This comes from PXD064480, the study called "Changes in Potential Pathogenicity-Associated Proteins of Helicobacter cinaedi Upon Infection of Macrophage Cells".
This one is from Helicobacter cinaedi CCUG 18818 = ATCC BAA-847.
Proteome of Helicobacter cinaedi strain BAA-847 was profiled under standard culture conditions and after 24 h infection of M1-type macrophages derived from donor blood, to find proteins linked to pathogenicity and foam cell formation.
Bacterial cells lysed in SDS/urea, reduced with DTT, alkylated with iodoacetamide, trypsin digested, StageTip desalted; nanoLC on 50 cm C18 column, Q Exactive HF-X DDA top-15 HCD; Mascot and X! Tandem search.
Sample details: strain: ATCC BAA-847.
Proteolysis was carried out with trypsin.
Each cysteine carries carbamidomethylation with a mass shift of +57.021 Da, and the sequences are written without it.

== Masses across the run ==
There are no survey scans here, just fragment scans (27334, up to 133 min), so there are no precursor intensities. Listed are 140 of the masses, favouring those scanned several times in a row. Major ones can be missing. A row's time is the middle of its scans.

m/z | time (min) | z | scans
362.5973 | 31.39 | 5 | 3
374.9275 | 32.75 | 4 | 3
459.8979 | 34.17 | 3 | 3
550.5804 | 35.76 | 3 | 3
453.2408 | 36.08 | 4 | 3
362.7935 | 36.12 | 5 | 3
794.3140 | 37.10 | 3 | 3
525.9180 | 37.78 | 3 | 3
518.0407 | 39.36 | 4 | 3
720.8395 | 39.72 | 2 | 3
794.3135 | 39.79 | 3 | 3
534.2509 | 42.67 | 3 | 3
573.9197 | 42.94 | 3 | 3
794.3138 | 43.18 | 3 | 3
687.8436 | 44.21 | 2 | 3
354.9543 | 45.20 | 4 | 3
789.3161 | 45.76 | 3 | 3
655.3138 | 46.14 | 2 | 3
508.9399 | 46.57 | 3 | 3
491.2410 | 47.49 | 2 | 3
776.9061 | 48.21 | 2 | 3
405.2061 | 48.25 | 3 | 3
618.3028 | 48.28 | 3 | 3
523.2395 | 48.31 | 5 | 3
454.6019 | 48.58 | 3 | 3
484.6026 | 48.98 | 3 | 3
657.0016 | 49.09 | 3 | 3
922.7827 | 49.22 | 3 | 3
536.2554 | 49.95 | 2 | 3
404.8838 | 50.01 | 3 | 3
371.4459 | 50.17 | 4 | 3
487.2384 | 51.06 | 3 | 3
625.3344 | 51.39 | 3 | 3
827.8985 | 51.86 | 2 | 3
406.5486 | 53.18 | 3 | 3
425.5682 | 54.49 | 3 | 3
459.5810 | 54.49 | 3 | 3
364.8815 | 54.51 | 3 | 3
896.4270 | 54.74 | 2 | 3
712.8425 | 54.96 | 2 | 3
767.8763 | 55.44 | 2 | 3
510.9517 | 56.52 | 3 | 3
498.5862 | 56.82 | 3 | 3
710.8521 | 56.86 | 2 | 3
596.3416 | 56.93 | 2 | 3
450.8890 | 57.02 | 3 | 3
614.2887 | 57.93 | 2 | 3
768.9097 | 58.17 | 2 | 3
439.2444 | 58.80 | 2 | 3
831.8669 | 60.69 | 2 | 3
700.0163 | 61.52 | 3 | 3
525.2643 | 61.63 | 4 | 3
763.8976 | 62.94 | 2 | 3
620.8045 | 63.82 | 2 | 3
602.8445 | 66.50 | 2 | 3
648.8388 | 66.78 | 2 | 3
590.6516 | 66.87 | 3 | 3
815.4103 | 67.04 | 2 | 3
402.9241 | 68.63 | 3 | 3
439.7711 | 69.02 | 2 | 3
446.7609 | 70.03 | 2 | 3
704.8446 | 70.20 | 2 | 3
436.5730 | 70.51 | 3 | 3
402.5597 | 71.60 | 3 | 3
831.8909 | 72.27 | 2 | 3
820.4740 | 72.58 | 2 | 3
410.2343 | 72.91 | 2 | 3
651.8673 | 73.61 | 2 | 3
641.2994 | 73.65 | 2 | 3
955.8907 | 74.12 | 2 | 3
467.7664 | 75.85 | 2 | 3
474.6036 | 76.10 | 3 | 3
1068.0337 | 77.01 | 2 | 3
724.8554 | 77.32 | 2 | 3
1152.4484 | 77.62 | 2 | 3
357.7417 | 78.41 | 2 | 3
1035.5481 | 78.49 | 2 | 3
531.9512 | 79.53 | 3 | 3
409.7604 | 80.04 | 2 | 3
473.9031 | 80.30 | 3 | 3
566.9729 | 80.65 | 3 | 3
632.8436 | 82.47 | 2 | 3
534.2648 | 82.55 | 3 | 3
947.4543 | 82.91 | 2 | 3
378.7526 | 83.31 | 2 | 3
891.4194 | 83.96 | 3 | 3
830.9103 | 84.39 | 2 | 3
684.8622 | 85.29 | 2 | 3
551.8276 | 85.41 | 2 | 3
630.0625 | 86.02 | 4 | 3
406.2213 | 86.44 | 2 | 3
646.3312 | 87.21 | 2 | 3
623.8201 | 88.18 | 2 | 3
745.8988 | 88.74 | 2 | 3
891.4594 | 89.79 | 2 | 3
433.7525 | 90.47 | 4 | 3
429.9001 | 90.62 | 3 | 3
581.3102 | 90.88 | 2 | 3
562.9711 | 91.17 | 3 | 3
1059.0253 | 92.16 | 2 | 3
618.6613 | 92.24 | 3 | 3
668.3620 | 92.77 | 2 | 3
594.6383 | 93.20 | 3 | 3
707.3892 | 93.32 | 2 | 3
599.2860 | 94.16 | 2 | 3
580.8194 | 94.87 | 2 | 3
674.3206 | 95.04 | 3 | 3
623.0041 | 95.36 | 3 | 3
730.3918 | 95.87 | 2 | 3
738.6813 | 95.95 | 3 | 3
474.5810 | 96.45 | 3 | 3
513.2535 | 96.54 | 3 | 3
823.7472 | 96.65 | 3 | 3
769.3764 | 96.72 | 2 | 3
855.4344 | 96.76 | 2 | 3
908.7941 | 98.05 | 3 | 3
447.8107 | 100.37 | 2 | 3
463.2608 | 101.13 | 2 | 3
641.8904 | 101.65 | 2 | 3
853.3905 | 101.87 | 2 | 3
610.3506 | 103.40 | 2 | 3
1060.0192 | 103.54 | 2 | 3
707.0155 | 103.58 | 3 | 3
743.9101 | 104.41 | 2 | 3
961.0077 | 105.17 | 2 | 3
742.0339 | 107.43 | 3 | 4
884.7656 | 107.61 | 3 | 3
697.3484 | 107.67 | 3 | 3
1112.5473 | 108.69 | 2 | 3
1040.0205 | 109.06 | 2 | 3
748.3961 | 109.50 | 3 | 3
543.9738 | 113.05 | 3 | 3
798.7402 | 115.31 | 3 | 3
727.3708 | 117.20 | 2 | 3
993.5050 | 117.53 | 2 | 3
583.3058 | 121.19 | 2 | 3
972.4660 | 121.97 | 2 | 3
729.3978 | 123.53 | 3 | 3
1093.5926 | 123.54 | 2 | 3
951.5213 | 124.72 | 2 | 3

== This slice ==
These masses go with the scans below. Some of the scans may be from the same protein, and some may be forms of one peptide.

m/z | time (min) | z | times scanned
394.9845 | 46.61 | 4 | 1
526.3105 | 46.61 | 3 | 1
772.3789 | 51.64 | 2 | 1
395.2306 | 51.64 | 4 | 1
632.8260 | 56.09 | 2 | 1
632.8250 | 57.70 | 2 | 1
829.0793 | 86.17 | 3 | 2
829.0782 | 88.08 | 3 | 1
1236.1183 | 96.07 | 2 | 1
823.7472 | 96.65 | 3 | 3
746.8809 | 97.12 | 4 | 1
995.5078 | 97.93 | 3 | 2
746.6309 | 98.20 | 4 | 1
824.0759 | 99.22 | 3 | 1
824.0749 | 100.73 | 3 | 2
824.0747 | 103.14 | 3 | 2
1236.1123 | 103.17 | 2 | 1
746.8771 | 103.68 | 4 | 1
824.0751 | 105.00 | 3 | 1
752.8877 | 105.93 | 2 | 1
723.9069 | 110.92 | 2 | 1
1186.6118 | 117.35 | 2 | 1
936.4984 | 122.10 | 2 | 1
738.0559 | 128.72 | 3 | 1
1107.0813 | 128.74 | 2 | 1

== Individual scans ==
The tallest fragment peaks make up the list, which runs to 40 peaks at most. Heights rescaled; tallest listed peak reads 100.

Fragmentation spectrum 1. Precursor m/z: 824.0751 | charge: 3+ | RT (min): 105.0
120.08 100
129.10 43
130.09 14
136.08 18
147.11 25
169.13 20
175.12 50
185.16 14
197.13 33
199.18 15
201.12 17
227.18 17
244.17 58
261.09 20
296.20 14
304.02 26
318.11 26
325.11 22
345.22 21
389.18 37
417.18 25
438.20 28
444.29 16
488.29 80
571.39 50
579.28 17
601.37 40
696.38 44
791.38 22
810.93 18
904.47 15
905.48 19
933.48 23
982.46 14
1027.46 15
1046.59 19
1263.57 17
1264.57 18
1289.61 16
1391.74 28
Candidate peptides:
1. FN[+0.9840]SSGINEAGTPPPRPMDIPPFK, 30%
2. FNSSGIN[+0.9840]EAGTPPPRPMDIPPFK, 10%
3. other, 60%
Source protein: Ubiquinol cytochrome c oxidoreductase (petA, A0AAI8MKN1), if the peptide is right
Peak assignments (best match): F immonium = 120.08, y1-H2O = 129.10, y1-NH3 = 130.09, y1 = 147.11, y4 = 488.29, y5 = 601.37, y12 2+ = 696.38, y15 2+ = 810.93, y12 = 1391.74

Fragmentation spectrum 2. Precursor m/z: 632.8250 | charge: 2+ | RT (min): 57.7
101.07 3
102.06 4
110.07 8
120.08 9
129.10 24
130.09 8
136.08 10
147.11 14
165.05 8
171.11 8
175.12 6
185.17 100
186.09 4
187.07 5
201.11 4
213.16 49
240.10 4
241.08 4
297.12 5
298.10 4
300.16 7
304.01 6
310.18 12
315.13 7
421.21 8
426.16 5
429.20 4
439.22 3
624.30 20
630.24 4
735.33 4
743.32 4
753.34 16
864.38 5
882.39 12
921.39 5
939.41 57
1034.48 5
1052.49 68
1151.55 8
Candidate peptides:
1. IVLGEEGQEYK, 99%
Source protein: Ubiquinol cytochrome c oxidoreductase (petA, A0AAI8MKN1)
Peak assignments: Q immonium = 101.07, E immonium = 102.06, y1-H2O = 129.10, y1-NH3 = 130.09, Y immonium = 136.08, y1 = 147.11, LG internal = 171.11, a2 = 185.17, GQ internal = 186.09, GE internal = 187.07, b2 = 213.16, EGQ-H2O internal = 297.12, LGE internal = 300.16, y2 = 310.18, EGQ internal = 315.13, y3-H2O = 421.21, LGEE internal = 429.20, y3 = 439.22, y5 = 624.30, y6-H2O = 735.33, y6 = 753.34, y7-H2O = 864.38, y7 = 882.39, y8-H2O = 921.39, y8 = 939.41, y9-H2O = 1034.48, y9 = 1052.49, y10 = 1151.55

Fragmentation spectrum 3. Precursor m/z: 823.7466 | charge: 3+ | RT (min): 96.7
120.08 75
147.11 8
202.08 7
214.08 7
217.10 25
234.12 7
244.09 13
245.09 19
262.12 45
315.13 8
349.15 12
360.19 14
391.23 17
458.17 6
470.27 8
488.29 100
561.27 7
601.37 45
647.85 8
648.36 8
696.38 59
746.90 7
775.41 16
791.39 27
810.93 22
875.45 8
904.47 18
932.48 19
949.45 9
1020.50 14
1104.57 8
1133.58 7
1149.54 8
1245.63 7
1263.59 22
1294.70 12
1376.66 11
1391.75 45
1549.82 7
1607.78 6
Candidate peptides:
1. FNSSGINEAGTPPPRPMDIPPFK, 99%
Source protein: Ubiquinol cytochrome c oxidoreductase (petA, A0AAI8MKN1)
Peak assignments: F immonium = 120.08, y1 = 147.11, NS internal = 202.08, a2 = 234.12, NE internal = 244.09, b2-NH3 = 245.09, b2 = 262.12, NEA internal = 315.13, b3 = 349.15, y3 = 391.23, y4-H2O = 470.27, y4 = 488.29, y5 = 601.37, y11 2+ = 647.85, y11 2+ isotope = 648.36, y12 2+ = 696.38, y13 2+ = 746.90, y14 2+ = 775.41, y15 2+ = 810.93, y16 2+ = 875.45, y17 2+ = 932.48, y21 2+ = 1104.57, y11 = 1294.70, y12 = 1391.75, y14 = 1549.82

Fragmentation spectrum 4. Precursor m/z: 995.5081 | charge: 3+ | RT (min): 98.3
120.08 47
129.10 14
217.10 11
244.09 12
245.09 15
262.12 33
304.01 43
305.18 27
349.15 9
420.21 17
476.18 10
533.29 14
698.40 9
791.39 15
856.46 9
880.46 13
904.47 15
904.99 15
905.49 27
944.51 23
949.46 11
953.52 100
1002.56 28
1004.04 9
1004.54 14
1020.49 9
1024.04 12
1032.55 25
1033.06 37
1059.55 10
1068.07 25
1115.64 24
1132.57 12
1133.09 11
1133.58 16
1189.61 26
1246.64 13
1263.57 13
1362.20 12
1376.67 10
Candidate peptides:
1. FNSSGINEAGTPPPRPMDIPPFKIDGTK isolated at M+1, 98%
Source protein: Ubiquinol cytochrome c oxidoreductase (petA, A0AAI8MKN1)
Peak assignments: F immonium = 120.08, y1-H2O = 129.10, NE internal = 244.09, b2-NH3 = 245.09, b2 = 262.12, y3 = 305.18, b3 = 349.15, y4 = 420.21, b5-NH3 = 476.18, y5 = 533.29, y15 2+ = 856.46, y16 2+ = 904.99, y16 2+ isotope = 905.49, y17-H2O 2+ = 944.51, y17 2+ = 953.52, y9 = 1002.56, y18 2+ = 1004.04, y18 2+ isotope = 1004.54, y19-NH3 2+ = 1024.04, y19 2+ = 1032.55, y20-NH3 2+ = 1059.55, y20 2+ = 1068.07, y10 = 1115.64, y22 2+ = 1189.61

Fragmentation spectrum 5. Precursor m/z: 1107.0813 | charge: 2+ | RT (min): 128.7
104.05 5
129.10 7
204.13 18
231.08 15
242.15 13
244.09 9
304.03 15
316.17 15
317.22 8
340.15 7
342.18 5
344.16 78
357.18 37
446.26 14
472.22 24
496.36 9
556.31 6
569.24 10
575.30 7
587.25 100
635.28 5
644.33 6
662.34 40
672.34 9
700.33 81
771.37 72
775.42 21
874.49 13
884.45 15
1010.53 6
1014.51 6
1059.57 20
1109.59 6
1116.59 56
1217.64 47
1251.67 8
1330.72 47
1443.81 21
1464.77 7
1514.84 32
Candidate peptides:
1. DFLGMALGGVAAVGAVASLYAMK isolated at M+1, 60%
2. other, 40%
Source protein: Ubiquinol cytochrome c oxidoreductase (petA, A0AAI8MKN1), if the peptide is right
Peak assignments: M immonium = 104.05, y1-H2O = 129.10, b6 = 635.28, y10 = 1010.53, b11-H2O = 1014.51, y11 = 1109.59, y13 = 1251.67, y16 = 1464.77

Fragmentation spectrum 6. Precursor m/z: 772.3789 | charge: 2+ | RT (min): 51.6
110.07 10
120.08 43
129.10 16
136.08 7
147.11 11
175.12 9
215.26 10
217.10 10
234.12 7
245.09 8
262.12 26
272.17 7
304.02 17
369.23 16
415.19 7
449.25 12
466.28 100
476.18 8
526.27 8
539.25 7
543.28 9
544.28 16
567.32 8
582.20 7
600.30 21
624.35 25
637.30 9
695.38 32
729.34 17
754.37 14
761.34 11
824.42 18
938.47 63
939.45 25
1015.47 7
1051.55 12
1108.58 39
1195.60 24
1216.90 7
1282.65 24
Compared with scan 3, the neutral mass is about 925.47 Da lighter. Recurring here: that scan's b2. Shifted by that mass: scan 3's y11 to 369.23 (y3 here), y12 to 466.28 (y4 here), y14 to 624.35 (y6 here).
Candidate peptides:
1. FNSSGINEAGTPPPR, 99%
Source protein: Ubiquinol cytochrome c oxidoreductase (petA, A0AAI8MKN1)
Peak assignments: F immonium = 120.08, y1 = 175.12, a2 = 234.12, b2-NH3 = 245.09, b2 = 262.12, y2 = 272.17, y3 = 369.23, y4-NH3 = 449.25, y4 = 466.28, b5-NH3 = 476.18, y10 2+ = 526.27, y5 = 567.32, y6 = 624.35, y7 = 695.38, y8 = 824.42, y9 = 938.47, y10 = 1051.55, y11 = 1108.58, y12 = 1195.60, y13 = 1282.65

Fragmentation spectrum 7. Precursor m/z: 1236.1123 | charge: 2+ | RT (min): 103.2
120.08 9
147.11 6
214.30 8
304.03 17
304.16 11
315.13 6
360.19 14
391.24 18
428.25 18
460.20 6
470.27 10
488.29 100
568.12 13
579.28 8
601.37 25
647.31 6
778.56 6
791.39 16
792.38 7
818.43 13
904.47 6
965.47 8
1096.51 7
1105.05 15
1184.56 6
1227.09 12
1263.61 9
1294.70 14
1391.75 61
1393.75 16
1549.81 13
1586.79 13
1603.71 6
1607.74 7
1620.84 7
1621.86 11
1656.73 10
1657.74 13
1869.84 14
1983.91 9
Candidate peptides:
1. FNSSGIN[+0.9840]EAGTPPPRPMDIPPFK isolated at M+1, 75%
2. FN[+0.9840]SSGINEAGTPPPRPMDIPPFK isolated at M+1, 10%
Source protein: Ubiquinol cytochrome c oxidoreductase (petA, A0AAI8MKN1)
Peak assignments (best match): F immonium = 120.08, y1 = 147.11, y3 = 391.24, y4-H2O = 470.27, y4 = 488.29, y5 = 601.37, y21 2+ = 1105.05, precursor-NH3 2+ = 1227.09, y11 = 1294.70, y12 = 1391.75, y14 = 1549.81, y15 = 1620.84, y15 isotope = 1621.86, b18 = 1869.84

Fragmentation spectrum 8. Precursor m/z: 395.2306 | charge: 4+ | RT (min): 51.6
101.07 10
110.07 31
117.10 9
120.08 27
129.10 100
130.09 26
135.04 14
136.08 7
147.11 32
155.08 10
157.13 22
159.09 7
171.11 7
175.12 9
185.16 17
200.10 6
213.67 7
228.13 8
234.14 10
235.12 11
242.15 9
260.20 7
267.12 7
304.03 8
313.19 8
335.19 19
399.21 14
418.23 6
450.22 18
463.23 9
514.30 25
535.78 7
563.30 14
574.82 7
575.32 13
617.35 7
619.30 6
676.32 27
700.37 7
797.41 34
Candidate peptides:
1. VQALQIKPHIN[+0.9840]TSK, 99%
Source protein: Nickel cobalt outer membrane efflux protein (HCBAA847_0278, A0AAI8QGB9)
Peak assignments: Q immonium = 101.07, H immonium = 110.07, y1-H2O = 129.10, y1-NH3 = 130.09, y1 = 147.11, y3-H2O 2+ = 159.09, b2 = 228.13, y2 = 234.14, QAL internal = 313.19, y3 = 335.19, y7 2+ = 399.21, y4 = 450.22, PHIN[+0.9840] internal = 463.23, y5 = 563.30, y10-H2O 2+ = 574.82, y10-NH3 2+ = 575.32, y7 = 797.41

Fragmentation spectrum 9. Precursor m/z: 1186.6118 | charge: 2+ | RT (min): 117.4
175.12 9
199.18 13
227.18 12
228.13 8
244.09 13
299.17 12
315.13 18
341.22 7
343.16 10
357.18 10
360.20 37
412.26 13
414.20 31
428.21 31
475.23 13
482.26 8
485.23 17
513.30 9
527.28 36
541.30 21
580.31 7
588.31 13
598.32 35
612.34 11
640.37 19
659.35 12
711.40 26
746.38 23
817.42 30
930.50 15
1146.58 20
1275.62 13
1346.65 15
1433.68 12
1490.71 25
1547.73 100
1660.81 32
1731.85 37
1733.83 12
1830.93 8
Candidate peptides: no reliable match

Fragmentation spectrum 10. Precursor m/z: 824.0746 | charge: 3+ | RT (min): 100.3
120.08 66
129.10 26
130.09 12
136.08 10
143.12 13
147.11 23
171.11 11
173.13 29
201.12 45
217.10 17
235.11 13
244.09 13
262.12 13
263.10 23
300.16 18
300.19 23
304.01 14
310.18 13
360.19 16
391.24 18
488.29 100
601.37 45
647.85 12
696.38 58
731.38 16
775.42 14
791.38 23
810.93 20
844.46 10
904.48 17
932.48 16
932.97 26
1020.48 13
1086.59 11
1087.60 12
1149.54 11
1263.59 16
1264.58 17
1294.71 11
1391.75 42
Compared with scan 3, this peptide measures about 0.98 Da heavier. Shared peaks include that scan's y5, y11, y11 2+, y12, y12 2+, y14 2+, y15 2+ and y17 2+. Moved by the same mass: that scan's b2 to 263.10.
Candidate peptides:
1. FN[+0.9840]SSGINEAGTPPPRPMDIPPFK, 60%
2. FNSSGIN[+0.9840]EAGTPPPRPMDIPPFK, 25%
3. other, 15%
Source protein: Ubiquinol cytochrome c oxidoreductase (petA, A0AAI8MKN1)
Peak assignments (best match): F immonium = 120.08, y1-H2O = 129.10, y1-NH3 = 130.09, GI-CO internal = 143.12, y1 = 147.11, GI internal = 171.11, a2 = 235.11, NE internal = 244.09, b2 = 263.10, y3 = 391.24, y4 = 488.29, y5 = 601.37, y11 2+ = 647.85, y12 2+ = 696.38, y14 2+ = 775.42, y15 2+ = 810.93, y17 2+ = 932.48, y11 = 1294.71, y12 = 1391.75

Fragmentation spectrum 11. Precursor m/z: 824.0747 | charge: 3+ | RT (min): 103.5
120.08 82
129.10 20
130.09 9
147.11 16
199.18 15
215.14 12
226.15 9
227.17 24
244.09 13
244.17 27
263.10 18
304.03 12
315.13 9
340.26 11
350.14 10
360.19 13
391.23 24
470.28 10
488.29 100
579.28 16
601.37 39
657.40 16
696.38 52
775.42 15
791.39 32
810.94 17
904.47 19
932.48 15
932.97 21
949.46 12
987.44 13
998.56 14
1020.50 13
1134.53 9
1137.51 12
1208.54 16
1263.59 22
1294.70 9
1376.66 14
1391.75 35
Relative to scan 3, the neutral mass is about 0.98 Da heavier. Shared peaks include that scan's y4, y5, y11, y12, y12 2+, y14 2+, y15 2+ and y17 2+. Moved by the same mass: that scan's b2 to 263.10, b3 to 350.14.
Candidate peptides:
1. FN[+0.9840]SSGINEAGTPPPRPMDIPPFK, 95%
Source protein: Ubiquinol cytochrome c oxidoreductase (petA, A0AAI8MKN1)
Peak assignments: F immonium = 120.08, y1-H2O = 129.10, y1-NH3 = 130.09, y1 = 147.11, NE internal = 244.09, b2 = 263.10, NEA internal = 315.13, b3 = 350.14, y3 = 391.23, y4-H2O = 470.28, y4 = 488.29, y5 = 601.37, y12 2+ = 696.38, y14 2+ = 775.42, y15 2+ = 810.94, y17 2+ = 932.48, y17 2+ isotope = 932.97, y11 = 1294.70, y12 = 1391.75

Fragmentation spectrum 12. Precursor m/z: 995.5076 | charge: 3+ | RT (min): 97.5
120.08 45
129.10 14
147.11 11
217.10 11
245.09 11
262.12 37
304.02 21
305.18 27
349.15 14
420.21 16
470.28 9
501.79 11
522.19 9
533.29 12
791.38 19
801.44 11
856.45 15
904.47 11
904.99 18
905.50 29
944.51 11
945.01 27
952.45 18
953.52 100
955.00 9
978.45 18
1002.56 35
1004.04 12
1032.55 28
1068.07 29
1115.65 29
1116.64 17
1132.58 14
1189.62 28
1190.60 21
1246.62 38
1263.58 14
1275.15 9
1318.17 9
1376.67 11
Candidate peptides:
1. FNSSGINEAGTPPPRPMDIPPFKIDGTK isolated at M+1, 99%
Source protein: Ubiquinol cytochrome c oxidoreductase (petA, A0AAI8MKN1)
Peak assignments: F immonium = 120.08, y1-H2O = 129.10, y1 = 147.11, b2-NH3 = 245.09, b2 = 262.12, y3 = 305.18, b3 = 349.15, y4 = 420.21, PPFK internal = 470.28, y9 2+ = 501.79, y5 = 533.29, y15 2+ = 856.45, y16 2+ = 904.99, y8 = 905.50, y17-H2O 2+ = 944.51, y17-NH3 2+ = 945.01, y17 2+ = 953.52, y9 = 1002.56, y18 2+ = 1004.04, y19 2+ = 1032.55, y20 2+ = 1068.07, y10 = 1115.65, y21 2+ = 1132.58, y22 2+ = 1189.62, y25 2+ = 1318.17

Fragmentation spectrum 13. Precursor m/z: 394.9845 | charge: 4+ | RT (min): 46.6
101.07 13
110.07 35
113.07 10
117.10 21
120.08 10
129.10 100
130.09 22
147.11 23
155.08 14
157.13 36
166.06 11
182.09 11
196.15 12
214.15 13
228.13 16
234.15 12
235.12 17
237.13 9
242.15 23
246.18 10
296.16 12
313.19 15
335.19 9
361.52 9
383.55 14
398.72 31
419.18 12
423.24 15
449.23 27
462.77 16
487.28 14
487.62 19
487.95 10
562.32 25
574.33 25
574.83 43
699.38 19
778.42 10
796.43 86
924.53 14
Compared with scan 8, this peptide measures about 0.98 Da lighter. Shared peaks include scan 8's b2, y1, y2 and y3. Shifted by that mass, divided by the ion's charge: that scan's y4 to 449.23, y5 to 562.32, y7 to 796.43, y7 2+ to 398.72.
Candidate peptides:
1. VQALQIKPHINTSK, 99%
Source protein: Nickel cobalt outer membrane efflux protein (HCBAA847_0278, A0AAI8QGB9)
Peak assignments: Q immonium = 101.07, H immonium = 110.07, y1-H2O = 129.10, y1-NH3 = 130.09, y1 = 147.11, LQ-CO internal = 214.15, b2 = 228.13, y2 = 234.15, PH internal = 235.12, LQ internal = 242.15, QAL internal = 313.19, y3 = 335.19, y7 2+ = 398.72, y4 = 449.23, y8 2+ = 462.77, y5 = 562.32, y10-H2O 2+ = 574.33, y10-NH3 2+ = 574.83, y6 = 699.38, y7-H2O = 778.42, y7 = 796.43, y8 = 924.53

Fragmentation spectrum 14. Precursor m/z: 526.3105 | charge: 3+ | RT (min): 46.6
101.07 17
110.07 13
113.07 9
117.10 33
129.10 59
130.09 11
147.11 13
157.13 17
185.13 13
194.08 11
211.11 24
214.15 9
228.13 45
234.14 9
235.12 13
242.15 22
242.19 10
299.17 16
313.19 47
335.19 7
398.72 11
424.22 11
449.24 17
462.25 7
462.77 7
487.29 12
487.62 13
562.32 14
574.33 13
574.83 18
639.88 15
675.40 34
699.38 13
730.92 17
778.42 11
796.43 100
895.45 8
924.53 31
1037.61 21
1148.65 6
Same neutral mass as scan 13, in a different charge state and at about the same time. Shared peaks include scan 13's y3, y4, y5, y6, y7, y7 2+, y8 and y8 2+.
Candidate peptides:
1. VQALQIKPHINTSK, 99%
Source protein: Nickel cobalt outer membrane efflux protein (HCBAA847_0278, A0AAI8QGB9)
Peak assignments: Q immonium = 101.07, H immonium = 110.07, y1-H2O = 129.10, y1-NH3 = 130.09, y1 = 147.11, AL-CO internal = 157.13, AL internal = 185.13, b2-NH3 = 211.11, LQ-CO internal = 214.15, b2 = 228.13, y2 = 234.14, PH internal = 235.12, LQ internal = 242.15, IK internal = 242.19, b3 = 299.17, QAL internal = 313.19, y3 = 335.19, y7 2+ = 398.72, y4 = 449.24, PHIN internal = 462.25, y8 2+ = 462.77, y5 = 562.32, y10-H2O 2+ = 574.33, y10-NH3 2+ = 574.83, y11 2+ = 639.88, y12 2+ = 675.40, y6 = 699.38, y13-NH3 2+ = 730.92, y7-H2O = 778.42, y7 = 796.43, y8 = 924.53, y9 = 1037.61, y10-NH3 = 1148.65

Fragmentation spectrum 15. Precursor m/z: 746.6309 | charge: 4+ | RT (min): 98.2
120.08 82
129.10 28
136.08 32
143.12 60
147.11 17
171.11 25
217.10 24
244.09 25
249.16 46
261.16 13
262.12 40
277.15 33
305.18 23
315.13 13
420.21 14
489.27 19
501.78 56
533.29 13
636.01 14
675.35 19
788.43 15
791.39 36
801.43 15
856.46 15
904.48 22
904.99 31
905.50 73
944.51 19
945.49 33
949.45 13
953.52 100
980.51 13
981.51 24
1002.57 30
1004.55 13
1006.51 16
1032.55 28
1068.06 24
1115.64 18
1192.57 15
Compared with scan 3, the neutral mass is about 514.28 Da heavier. The peaks in common include scan 3's b2 and y1. Shifted by that mass, divided by the ion's charge: that scan's y3 to 905.50 (y8 here), y4 to 1002.57 (y9 here), y5 to 1115.64 (y10 here), y11 2+ to 904.99 (y16 2+ here), y12 2+ to 953.52 (y17 2+ here).
Candidate peptides:
1. FNSSGINEAGTPPPRPMDIPPFKIDGTK, 90%
Source protein: Ubiquinol cytochrome c oxidoreductase (petA, A0AAI8MKN1)
Peak assignments: F immonium = 120.08, y1-H2O = 129.10, GI-CO internal = 143.12, y1 = 147.11, GI internal = 171.11, NE internal = 244.09, b2 = 262.12, y3 = 305.18, NEA internal = 315.13, y4 = 420.21, y9 2+ = 501.78, y5 = 533.29, y17 3+ = 636.01, y15 2+ = 856.46, y16 2+ = 904.99, y8 = 905.50, y17-H2O 2+ = 944.51, y17 2+ = 953.52, y9 = 1002.57, y19 2+ = 1032.55, y20 2+ = 1068.06, y10 = 1115.64

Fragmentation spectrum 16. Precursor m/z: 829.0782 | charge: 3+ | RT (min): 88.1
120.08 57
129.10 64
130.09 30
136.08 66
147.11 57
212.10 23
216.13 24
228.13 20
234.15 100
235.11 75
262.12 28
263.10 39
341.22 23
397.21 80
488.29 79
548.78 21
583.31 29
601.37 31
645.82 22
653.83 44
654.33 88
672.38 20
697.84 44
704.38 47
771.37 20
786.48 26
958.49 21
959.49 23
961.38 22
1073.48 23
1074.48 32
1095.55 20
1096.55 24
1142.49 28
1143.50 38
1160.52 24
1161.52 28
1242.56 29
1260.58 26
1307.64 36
Against scan 3, this peptide measures about 15.99 Da heavier. The peaks in common include that scan's b2, y1, y4 and y5. Moved by the same mass, divided by the ion's charge: that scan's y12 2+ to 704.38.
Candidate peptides:
1. FNSSGINEAGTPPPRPM[+15.9949]DIPPFK, 60%
2. other, 40%
Source protein: Ubiquinol cytochrome c oxidoreductase (petA, A0AAI8MKN1), if the peptide is right
Peak assignments: F immonium = 120.08, y1-H2O = 129.10, y1-NH3 = 130.09, y1 = 147.11, b2 = 262.12, y4 = 488.29, y5 = 601.37, y12-CH4SO 2+ = 672.38, y12 2+ = 704.38

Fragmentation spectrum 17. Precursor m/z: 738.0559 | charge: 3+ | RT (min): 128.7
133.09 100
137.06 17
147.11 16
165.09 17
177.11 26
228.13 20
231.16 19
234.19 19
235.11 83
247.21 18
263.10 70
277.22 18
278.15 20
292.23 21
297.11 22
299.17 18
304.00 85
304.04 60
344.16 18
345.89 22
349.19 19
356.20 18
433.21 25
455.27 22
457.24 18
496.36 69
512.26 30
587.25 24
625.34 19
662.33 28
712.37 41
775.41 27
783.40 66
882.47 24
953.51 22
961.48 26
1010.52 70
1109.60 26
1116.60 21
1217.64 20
Candidate peptides:
1. DFLGMALGGVAAVGAVASLYAMK, 99%
Source protein: Ubiquinol cytochrome c oxidoreductase (petA, A0AAI8MKN1)
Peak assignments: y1 = 147.11, LGG internal = 228.13, a2 = 235.11, b2 = 263.10, y2 = 278.15, ALGG internal = 299.17, y3 = 349.19, b4 = 433.21, y4 = 512.26, y5 = 625.34, y6 = 712.37, y7 = 783.40, y8 = 882.47, y9 = 953.51, b10 = 961.48, y10 = 1010.52, y11 = 1109.60

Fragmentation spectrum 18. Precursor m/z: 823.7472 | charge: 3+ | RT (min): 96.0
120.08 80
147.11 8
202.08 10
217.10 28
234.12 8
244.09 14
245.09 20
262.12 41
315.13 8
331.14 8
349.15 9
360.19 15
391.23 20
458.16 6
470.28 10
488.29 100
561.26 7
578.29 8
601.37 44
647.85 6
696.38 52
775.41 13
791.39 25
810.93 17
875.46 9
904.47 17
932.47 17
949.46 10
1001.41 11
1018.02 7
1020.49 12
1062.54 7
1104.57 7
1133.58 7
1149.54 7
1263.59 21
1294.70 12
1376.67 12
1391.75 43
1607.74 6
Same precursor as scan 3. Shared peaks include scan 3's y11 2+, y12, y12 2+, y14 2+, y15 2+, y16 2+, y17 2+ and y21 2+.
Candidate peptides:
1. FNSSGINEAGTPPPRPMDIPPFK, 99%
Source protein: Ubiquinol cytochrome c oxidoreductase (petA, A0AAI8MKN1)
Peak assignments: F immonium = 120.08, y1 = 147.11, NS internal = 202.08, a2 = 234.12, NE internal = 244.09, b2-NH3 = 245.09, b2 = 262.12, NEA internal = 315.13, b3-H2O = 331.14, b3 = 349.15, y3 = 391.23, y4-H2O = 470.28, y4 = 488.29, y5 = 601.37, y11 2+ = 647.85, y12 2+ = 696.38, y14 2+ = 775.41, y15 2+ = 810.93, y16 2+ = 875.46, y17 2+ = 932.47, y21 2+ = 1104.57, y11 = 1294.70, y12 = 1391.75

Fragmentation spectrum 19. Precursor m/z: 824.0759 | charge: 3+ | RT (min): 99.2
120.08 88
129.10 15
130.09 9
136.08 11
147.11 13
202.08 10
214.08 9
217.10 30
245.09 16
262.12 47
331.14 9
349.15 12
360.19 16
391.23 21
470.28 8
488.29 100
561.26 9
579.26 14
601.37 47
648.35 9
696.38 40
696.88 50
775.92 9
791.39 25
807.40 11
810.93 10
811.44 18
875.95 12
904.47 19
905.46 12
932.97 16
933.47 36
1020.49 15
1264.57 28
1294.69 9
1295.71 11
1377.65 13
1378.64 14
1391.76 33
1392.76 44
The same precursor as scan 11, but 4 min earlier. A modification may sit on another residue here, which would move the fragments between the two sites. The peaks in common include scan 11's y1, y3, y4, y5, y11, y12, y12 2+ and y15 2+.
Candidate peptides:
1. FNSSGIN[+0.9840]EAGTPPPRPMDIPPFK, 90%
Source protein: Ubiquinol cytochrome c oxidoreductase (petA, A0AAI8MKN1)
Peak assignments: F immonium = 120.08, y1-H2O = 129.10, y1-NH3 = 130.09, y1 = 147.11, NS internal = 202.08, b2-NH3 = 245.09, b2 = 262.12, b3-H2O = 331.14, b3 = 349.15, y3 = 391.23, y4-H2O = 470.28, y4 = 488.29, y5 = 601.37, y12 2+ = 696.38, y12 2+ isotope = 696.88, y15 2+ = 810.93, y15 2+ isotope = 811.44, y17 2+ = 932.97, y17 2+ isotope = 933.47, y11 = 1294.69, y12 = 1391.76, y12 isotope = 1392.76

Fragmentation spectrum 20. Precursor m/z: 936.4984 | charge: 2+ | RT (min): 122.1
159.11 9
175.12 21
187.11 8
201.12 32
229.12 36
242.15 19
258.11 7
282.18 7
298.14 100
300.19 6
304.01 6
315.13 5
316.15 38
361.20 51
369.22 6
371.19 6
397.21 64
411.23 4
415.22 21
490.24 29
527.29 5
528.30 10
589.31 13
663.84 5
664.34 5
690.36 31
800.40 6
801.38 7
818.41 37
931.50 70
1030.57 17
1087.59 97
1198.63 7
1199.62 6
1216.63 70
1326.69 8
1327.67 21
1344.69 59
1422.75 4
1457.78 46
Candidate peptides:
1. DLSVLQEGVLQTVEWR, 99%
Source protein: Ubiquinol cytochrome c oxidoreductase (petA, A0AAI8MKN1)
Peak assignments: SV-CO internal = 159.11, y1 = 175.12, SV internal = 187.11, a2 = 201.12, b2 = 229.12, LQ internal = 242.15, QE internal = 258.11, LSV-H2O internal = 282.18, b3-H2O = 298.14, LSV internal = 300.19, QEG internal = 315.13, b3 = 316.15, y2 = 361.20, LQE internal = 371.19, b4-H2O = 397.21, b4 = 415.22, y3 = 490.24, b5 = 528.30, y4 = 589.31, y11-H2O 2+ = 663.84, y11-H2O 2+ isotope = 664.34, y5 = 690.36, y6-H2O = 800.40, y6-NH3 = 801.38, y6 = 818.41, y7 = 931.50, y8 = 1030.57, y9 = 1087.59, y10 = 1216.63, y11-H2O = 1326.69, y11-NH3 = 1327.67, y11 = 1344.69, y12 = 1457.78

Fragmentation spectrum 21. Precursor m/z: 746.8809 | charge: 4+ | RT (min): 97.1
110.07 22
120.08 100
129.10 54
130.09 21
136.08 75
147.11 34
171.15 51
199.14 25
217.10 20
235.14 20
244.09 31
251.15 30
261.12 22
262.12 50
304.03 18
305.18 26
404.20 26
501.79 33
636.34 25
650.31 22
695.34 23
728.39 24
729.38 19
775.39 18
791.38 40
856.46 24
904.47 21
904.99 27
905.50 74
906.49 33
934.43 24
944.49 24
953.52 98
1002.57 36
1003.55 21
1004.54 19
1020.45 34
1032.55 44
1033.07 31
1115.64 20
Candidate peptides:
1. FNSSGINEAGTPPPRPMDIPPFKIDGTK isolated at M+1, 90%
Source protein: Ubiquinol cytochrome c oxidoreductase (petA, A0AAI8MKN1)
Peak assignments: F immonium = 120.08, y1-H2O = 129.10, y1-NH3 = 130.09, y1 = 147.11, NE internal = 244.09, b2 = 262.12, y3 = 305.18, y9 2+ = 501.79, y15 2+ = 856.46, y16 2+ = 904.99, y8 = 905.50, y17-H2O 2+ = 944.49, y17 2+ = 953.52, y9 = 1002.57, y19 2+ = 1032.55, y10 = 1115.64

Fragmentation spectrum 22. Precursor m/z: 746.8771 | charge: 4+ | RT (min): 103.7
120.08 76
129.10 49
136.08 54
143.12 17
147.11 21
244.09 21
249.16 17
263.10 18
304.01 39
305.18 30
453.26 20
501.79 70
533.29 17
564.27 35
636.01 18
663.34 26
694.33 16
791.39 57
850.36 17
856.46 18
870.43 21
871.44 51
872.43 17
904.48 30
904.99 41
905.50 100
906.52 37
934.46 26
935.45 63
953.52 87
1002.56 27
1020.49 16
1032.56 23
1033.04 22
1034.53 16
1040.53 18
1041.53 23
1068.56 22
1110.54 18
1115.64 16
Compared with scan 15, the neutral mass is about 0.98 Da heavier. Recurring here: that scan's y9, y9 2+, y10, y15 2+, y16 2+, y17 2+, y17 3+ and y19 2+. Moved by the same mass: that scan's b2 to 263.10.
Candidate peptides:
1. FN[+0.9840]SSGINEAGTPPPRPMDIPPFKIDGTK, 85%
2. other, 15%
Source protein: Ubiquinol cytochrome c oxidoreductase (petA, A0AAI8MKN1)
Peak assignments: F immonium = 120.08, y1-H2O = 129.10, y1 = 147.11, NE internal = 244.09, b2 = 263.10, y3 = 305.18, y8 2+ = 453.26, y9 2+ = 501.79, y5 = 533.29, y17 3+ = 636.01, PPRPMD internal = 694.33, b8 = 850.36, y15 2+ = 856.46, y16 2+ = 904.99, y8 = 905.50, y17 2+ = 953.52, y9 = 1002.56, y19 2+ = 1032.56, y10 = 1115.64

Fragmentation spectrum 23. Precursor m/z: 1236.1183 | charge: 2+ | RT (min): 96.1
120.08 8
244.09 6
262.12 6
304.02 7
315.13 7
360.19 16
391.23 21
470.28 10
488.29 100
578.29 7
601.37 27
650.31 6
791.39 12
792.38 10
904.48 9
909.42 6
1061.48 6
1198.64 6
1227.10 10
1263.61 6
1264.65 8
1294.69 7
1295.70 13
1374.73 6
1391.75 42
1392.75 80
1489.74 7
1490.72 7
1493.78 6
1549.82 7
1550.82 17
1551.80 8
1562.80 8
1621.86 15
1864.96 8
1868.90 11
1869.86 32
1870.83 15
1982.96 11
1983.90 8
Candidate peptides:
1. FNSSGINEAGTPPPRPMDIPPFK isolated at M+2, 50%
2. FNSSGIN[+0.9840]EAGTPPPRPMDIPPFK isolated at M+1, 35%
3. other, 15%
Source protein: Ubiquinol cytochrome c oxidoreductase (petA, A0AAI8MKN1)
Peak assignments (best match): F immonium = 120.08, b2 = 262.12, NEA internal = 315.13, y3 = 391.23, y4-H2O = 470.28, y4 = 488.29, y5 = 601.37, y11 = 1294.69, y11 isotope = 1295.70, y12-NH3 = 1374.73, y12 = 1391.75, y12 isotope = 1392.75, y14 = 1549.82, y14 isotope = 1550.82

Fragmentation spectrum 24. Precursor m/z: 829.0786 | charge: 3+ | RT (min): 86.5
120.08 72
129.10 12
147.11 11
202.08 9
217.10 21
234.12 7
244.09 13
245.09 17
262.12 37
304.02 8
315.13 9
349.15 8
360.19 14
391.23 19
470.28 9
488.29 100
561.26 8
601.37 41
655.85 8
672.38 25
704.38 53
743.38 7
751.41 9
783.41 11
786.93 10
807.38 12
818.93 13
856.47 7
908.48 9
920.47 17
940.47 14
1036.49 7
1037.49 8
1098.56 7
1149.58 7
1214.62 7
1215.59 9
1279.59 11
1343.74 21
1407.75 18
Relative to scan 18, the neutral mass is about 15.99 Da heavier. The peaks in common include that scan's b2, b3, y1, y3, y4 and y5. Moved by the same mass, divided by the ion's charge: that scan's y11 2+ to 655.85, y12 to 1407.75, y12 2+ to 704.38, y14 2+ to 783.41, y15 2+ to 818.93.
Candidate peptides:
1. FNSSGINEAGTPPPRPM[+15.9949]DIPPFK, 99%
Source protein: Ubiquinol cytochrome c oxidoreductase (petA, A0AAI8MKN1)
Peak assignments: F immonium = 120.08, y1-H2O = 129.10, y1 = 147.11, NS internal = 202.08, a2 = 234.12, NE internal = 244.09, b2-NH3 = 245.09, b2 = 262.12, NEA internal = 315.13, b3 = 349.15, y3 = 391.23, y4-H2O = 470.28, y4 = 488.29, y5 = 601.37, y11 2+ = 655.85, y12-CH4SO 2+ = 672.38, y12 2+ = 704.38, y14-CH4SO 2+ = 751.41, y14 2+ = 783.41, y15-CH4SO 2+ = 786.93, y15 2+ = 818.93, y17-CH4SO 2+ = 908.48, y17 2+ = 940.47, y12-CH4SO = 1343.74, y12 = 1407.75

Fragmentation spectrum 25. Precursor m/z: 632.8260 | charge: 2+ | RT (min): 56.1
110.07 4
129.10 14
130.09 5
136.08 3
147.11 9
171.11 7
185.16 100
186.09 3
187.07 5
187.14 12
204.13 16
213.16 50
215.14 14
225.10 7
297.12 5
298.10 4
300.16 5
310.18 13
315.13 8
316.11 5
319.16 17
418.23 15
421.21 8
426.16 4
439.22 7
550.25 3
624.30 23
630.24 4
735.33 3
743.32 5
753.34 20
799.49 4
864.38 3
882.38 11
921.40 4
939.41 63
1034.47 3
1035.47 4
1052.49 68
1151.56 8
The same precursor as scan 2, but 2 min earlier. The peaks in common include that scan's y2, y3, y5, y6, y7, y8, y9 and y10.
Candidate peptides:
1. IVLGEEGQEYK, 99%
Source protein: Ubiquinol cytochrome c oxidoreductase (petA, A0AAI8MKN1)
Peak assignments: y1-H2O = 129.10, y1-NH3 = 130.09, Y immonium = 136.08, y1 = 147.11, LG internal = 171.11, a2 = 185.16, GQ internal = 186.09, GE internal = 187.07, b2 = 213.16, EGQ-H2O internal = 297.12, GEE-H2O internal = 298.10, LGE internal = 300.16, y2 = 310.18, EGQ internal = 315.13, GEE internal = 316.11, y3-H2O = 421.21, y3 = 439.22, y4-NH3 = 550.25, y5 = 624.30, y6-H2O = 735.33, y6 = 753.34, y7-H2O = 864.38, y7 = 882.38, y8-H2O = 921.40, y8 = 939.41, y9-H2O = 1034.47, y9-NH3 = 1035.47, y9 = 1052.49, y10 = 1151.56

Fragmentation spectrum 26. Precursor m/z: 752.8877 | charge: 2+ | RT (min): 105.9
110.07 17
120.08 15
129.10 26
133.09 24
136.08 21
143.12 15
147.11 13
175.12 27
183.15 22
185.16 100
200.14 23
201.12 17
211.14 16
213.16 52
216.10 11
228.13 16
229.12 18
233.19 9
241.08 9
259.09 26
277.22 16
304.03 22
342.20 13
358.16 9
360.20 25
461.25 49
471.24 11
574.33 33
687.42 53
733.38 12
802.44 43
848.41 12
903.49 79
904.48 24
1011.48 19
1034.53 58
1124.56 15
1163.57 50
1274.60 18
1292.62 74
Candidate peptides:
1. LVEEMTDLITGQR, 99%
Source protein: Flagellar basal-body rod protein FlgG (flgG, A0AAI8ML75)
Peak assignments: y1 = 175.12, a2 = 185.16, VE-CO internal = 201.12, b2 = 213.16, VE internal = 229.12, EE-H2O internal = 241.08, EE internal = 259.09, b3 = 342.20, VEE internal = 358.16, y3 = 360.20, y4 = 461.25, b4 = 471.24, y5 = 574.33, y6 = 687.42, y7 = 802.44, y8 = 903.49, y9 = 1034.53, y10 = 1163.57, y11-H2O = 1274.60, y11 = 1292.62

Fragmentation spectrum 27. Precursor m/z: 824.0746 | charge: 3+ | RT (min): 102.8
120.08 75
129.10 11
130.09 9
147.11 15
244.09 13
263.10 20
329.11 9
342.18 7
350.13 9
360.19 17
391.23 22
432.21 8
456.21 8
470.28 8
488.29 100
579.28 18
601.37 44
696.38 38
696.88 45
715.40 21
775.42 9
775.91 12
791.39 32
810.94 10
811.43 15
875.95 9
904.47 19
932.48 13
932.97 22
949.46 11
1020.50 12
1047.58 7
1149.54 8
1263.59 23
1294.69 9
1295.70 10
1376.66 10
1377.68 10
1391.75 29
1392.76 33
The same precursor as scan 11. Recurring here: scan 11's y4, y5, y11, y12, y12 2+, y14 2+, y15 2+ and y17 2+.
Candidate peptides:
1. FN[+0.9840]SSGINEAGTPPPRPMDIPPFK, 98%
Source protein: Ubiquinol cytochrome c oxidoreductase (petA, A0AAI8MKN1)
Peak assignments: F immonium = 120.08, y1-H2O = 129.10, y1-NH3 = 130.09, y1 = 147.11, NE internal = 244.09, b2 = 263.10, PPF internal = 342.18, b3 = 350.13, y3 = 391.23, y4-H2O = 470.28, y4 = 488.29, y5 = 601.37, y12 2+ = 696.38, y12 2+ isotope = 696.88, y14 2+ = 775.42, y15 2+ = 810.94, y17 2+ = 932.48, y11 = 1294.69, y11 isotope = 1295.70, y12 = 1391.75, y12 isotope = 1392.76

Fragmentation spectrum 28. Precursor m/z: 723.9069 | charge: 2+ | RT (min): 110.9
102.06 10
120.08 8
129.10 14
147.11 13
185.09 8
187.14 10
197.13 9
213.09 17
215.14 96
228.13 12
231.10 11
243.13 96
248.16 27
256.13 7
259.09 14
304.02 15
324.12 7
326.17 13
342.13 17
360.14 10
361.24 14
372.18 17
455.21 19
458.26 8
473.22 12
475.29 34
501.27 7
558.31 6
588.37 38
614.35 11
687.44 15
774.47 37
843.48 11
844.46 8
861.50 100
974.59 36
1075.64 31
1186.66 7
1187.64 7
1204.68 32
Candidate peptides:
1. LEETLSSVLNLTK, 99%
Source protein: Nickel cobalt outer membrane efflux protein (HCBAA847_0278, A0AAI8QGB9)
Peak assignments: E immonium = 102.06, y1-H2O = 129.10, y1 = 147.11, ET-H2O internal = 213.09, a2 = 215.14, LN internal = 228.13, ET internal = 231.10, b2 = 243.13, y2 = 248.16, EE internal = 259.09, EET-H2O internal = 342.13, EET internal = 360.14, y3 = 361.24, b3 = 372.18, b4-H2O = 455.21, y4-NH3 = 458.26, b4 = 473.22, y4 = 475.29, y5 = 588.37, y6 = 687.44, y7 = 774.47, y8 = 861.50, y9 = 974.59, y10 = 1075.64, y11-H2O = 1186.66, y11 = 1204.68

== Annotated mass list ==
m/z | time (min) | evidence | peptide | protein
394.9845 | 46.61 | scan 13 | VQALQIKPHINTSK | Nickel cobalt outer membrane efflux protein (A0AAI8QGB9)
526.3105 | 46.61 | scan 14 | VQALQIKPHINTSK | Nickel cobalt outer membrane efflux protein (A0AAI8QGB9)
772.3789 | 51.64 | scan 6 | FNSSGINEAGTPPPR | petA
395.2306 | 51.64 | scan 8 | VQALQIKPHIN[+0.9840]TSK | Nickel cobalt outer membrane efflux protein (A0AAI8QGB9)
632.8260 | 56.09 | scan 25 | IVLGEEGQEYK | petA
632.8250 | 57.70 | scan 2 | IVLGEEGQEYK | petA
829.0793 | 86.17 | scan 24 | FNSSGINEAGTPPPRPM[+15.9949]DIPPFK | petA
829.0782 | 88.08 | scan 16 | FNSSGINEAGTPPPRPM[+15.9949]DIPPFK (uncertain) | petA, if the peptide is right
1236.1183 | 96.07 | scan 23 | FNSSGINEAGTPPPRPMDIPPFK isolated at M+2 (uncertain) | petA
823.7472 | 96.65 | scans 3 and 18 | FNSSGINEAGTPPPRPMDIPPFK | petA
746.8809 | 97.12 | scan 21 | FNSSGINEAGTPPPRPMDIPPFKIDGTK isolated at M+1 | petA
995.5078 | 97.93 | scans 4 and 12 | FNSSGINEAGTPPPRPMDIPPFKIDGTK isolated at M+1 | petA
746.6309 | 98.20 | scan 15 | FNSSGINEAGTPPPRPMDIPPFKIDGTK | petA
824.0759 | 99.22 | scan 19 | FNSSGIN[+0.9840]EAGTPPPRPMDIPPFK | petA
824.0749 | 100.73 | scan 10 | FN[+0.9840]SSGINEAGTPPPRPMDIPPFK (site uncertain) | petA
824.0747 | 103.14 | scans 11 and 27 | FN[+0.9840]SSGINEAGTPPPRPMDIPPFK | petA
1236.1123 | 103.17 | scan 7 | FNSSGIN[+0.9840]EAGTPPPRPMDIPPFK isolated at M+1 (uncertain) | petA
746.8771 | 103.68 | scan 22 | FN[+0.9840]SSGINEAGTPPPRPMDIPPFKIDGTK | petA
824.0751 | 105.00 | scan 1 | FN[+0.9840]SSGINEAGTPPPRPMDIPPFK (only a guess) | petA, if the peptide is right
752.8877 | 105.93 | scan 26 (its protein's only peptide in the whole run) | LVEEMTDLITGQR | flgG (rests on one peptide)
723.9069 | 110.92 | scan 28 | LEETLSSVLNLTK | Nickel cobalt outer membrane efflux protein (A0AAI8QGB9)
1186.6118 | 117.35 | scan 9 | not assigned | -
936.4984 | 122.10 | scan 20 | DLSVLQEGVLQTVEWR | petA
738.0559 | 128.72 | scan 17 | DFLGMALGGVAAVGAVASLYAMK | petA
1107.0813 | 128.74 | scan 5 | DFLGMALGGVAAVGAVASLYAMK isolated at M+1 (uncertain) | petA, if the peptide is right

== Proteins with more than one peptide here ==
- Scans 2, 3, 4, 6, 7, 10, 11, 12, 15, 17, 18, 19, 20, 21, 22, 23, 24, 25 and 27: 6 peptides of Ubiquinol cytochrome c oxidoreductase (petA, A0AAI8MKN1). These scans cover residues 8-30, 48-63 and 123-161 of its 169 residues. Scans 1, 5 and 16 may belong here too.
- Scans 8, 13, 14 and 28: 2 peptides of Nickel cobalt outer membrane efflux protein (HCBAA847_0278, A0AAI8QGB9). These scans cover residues 412-438 of its 441 residues.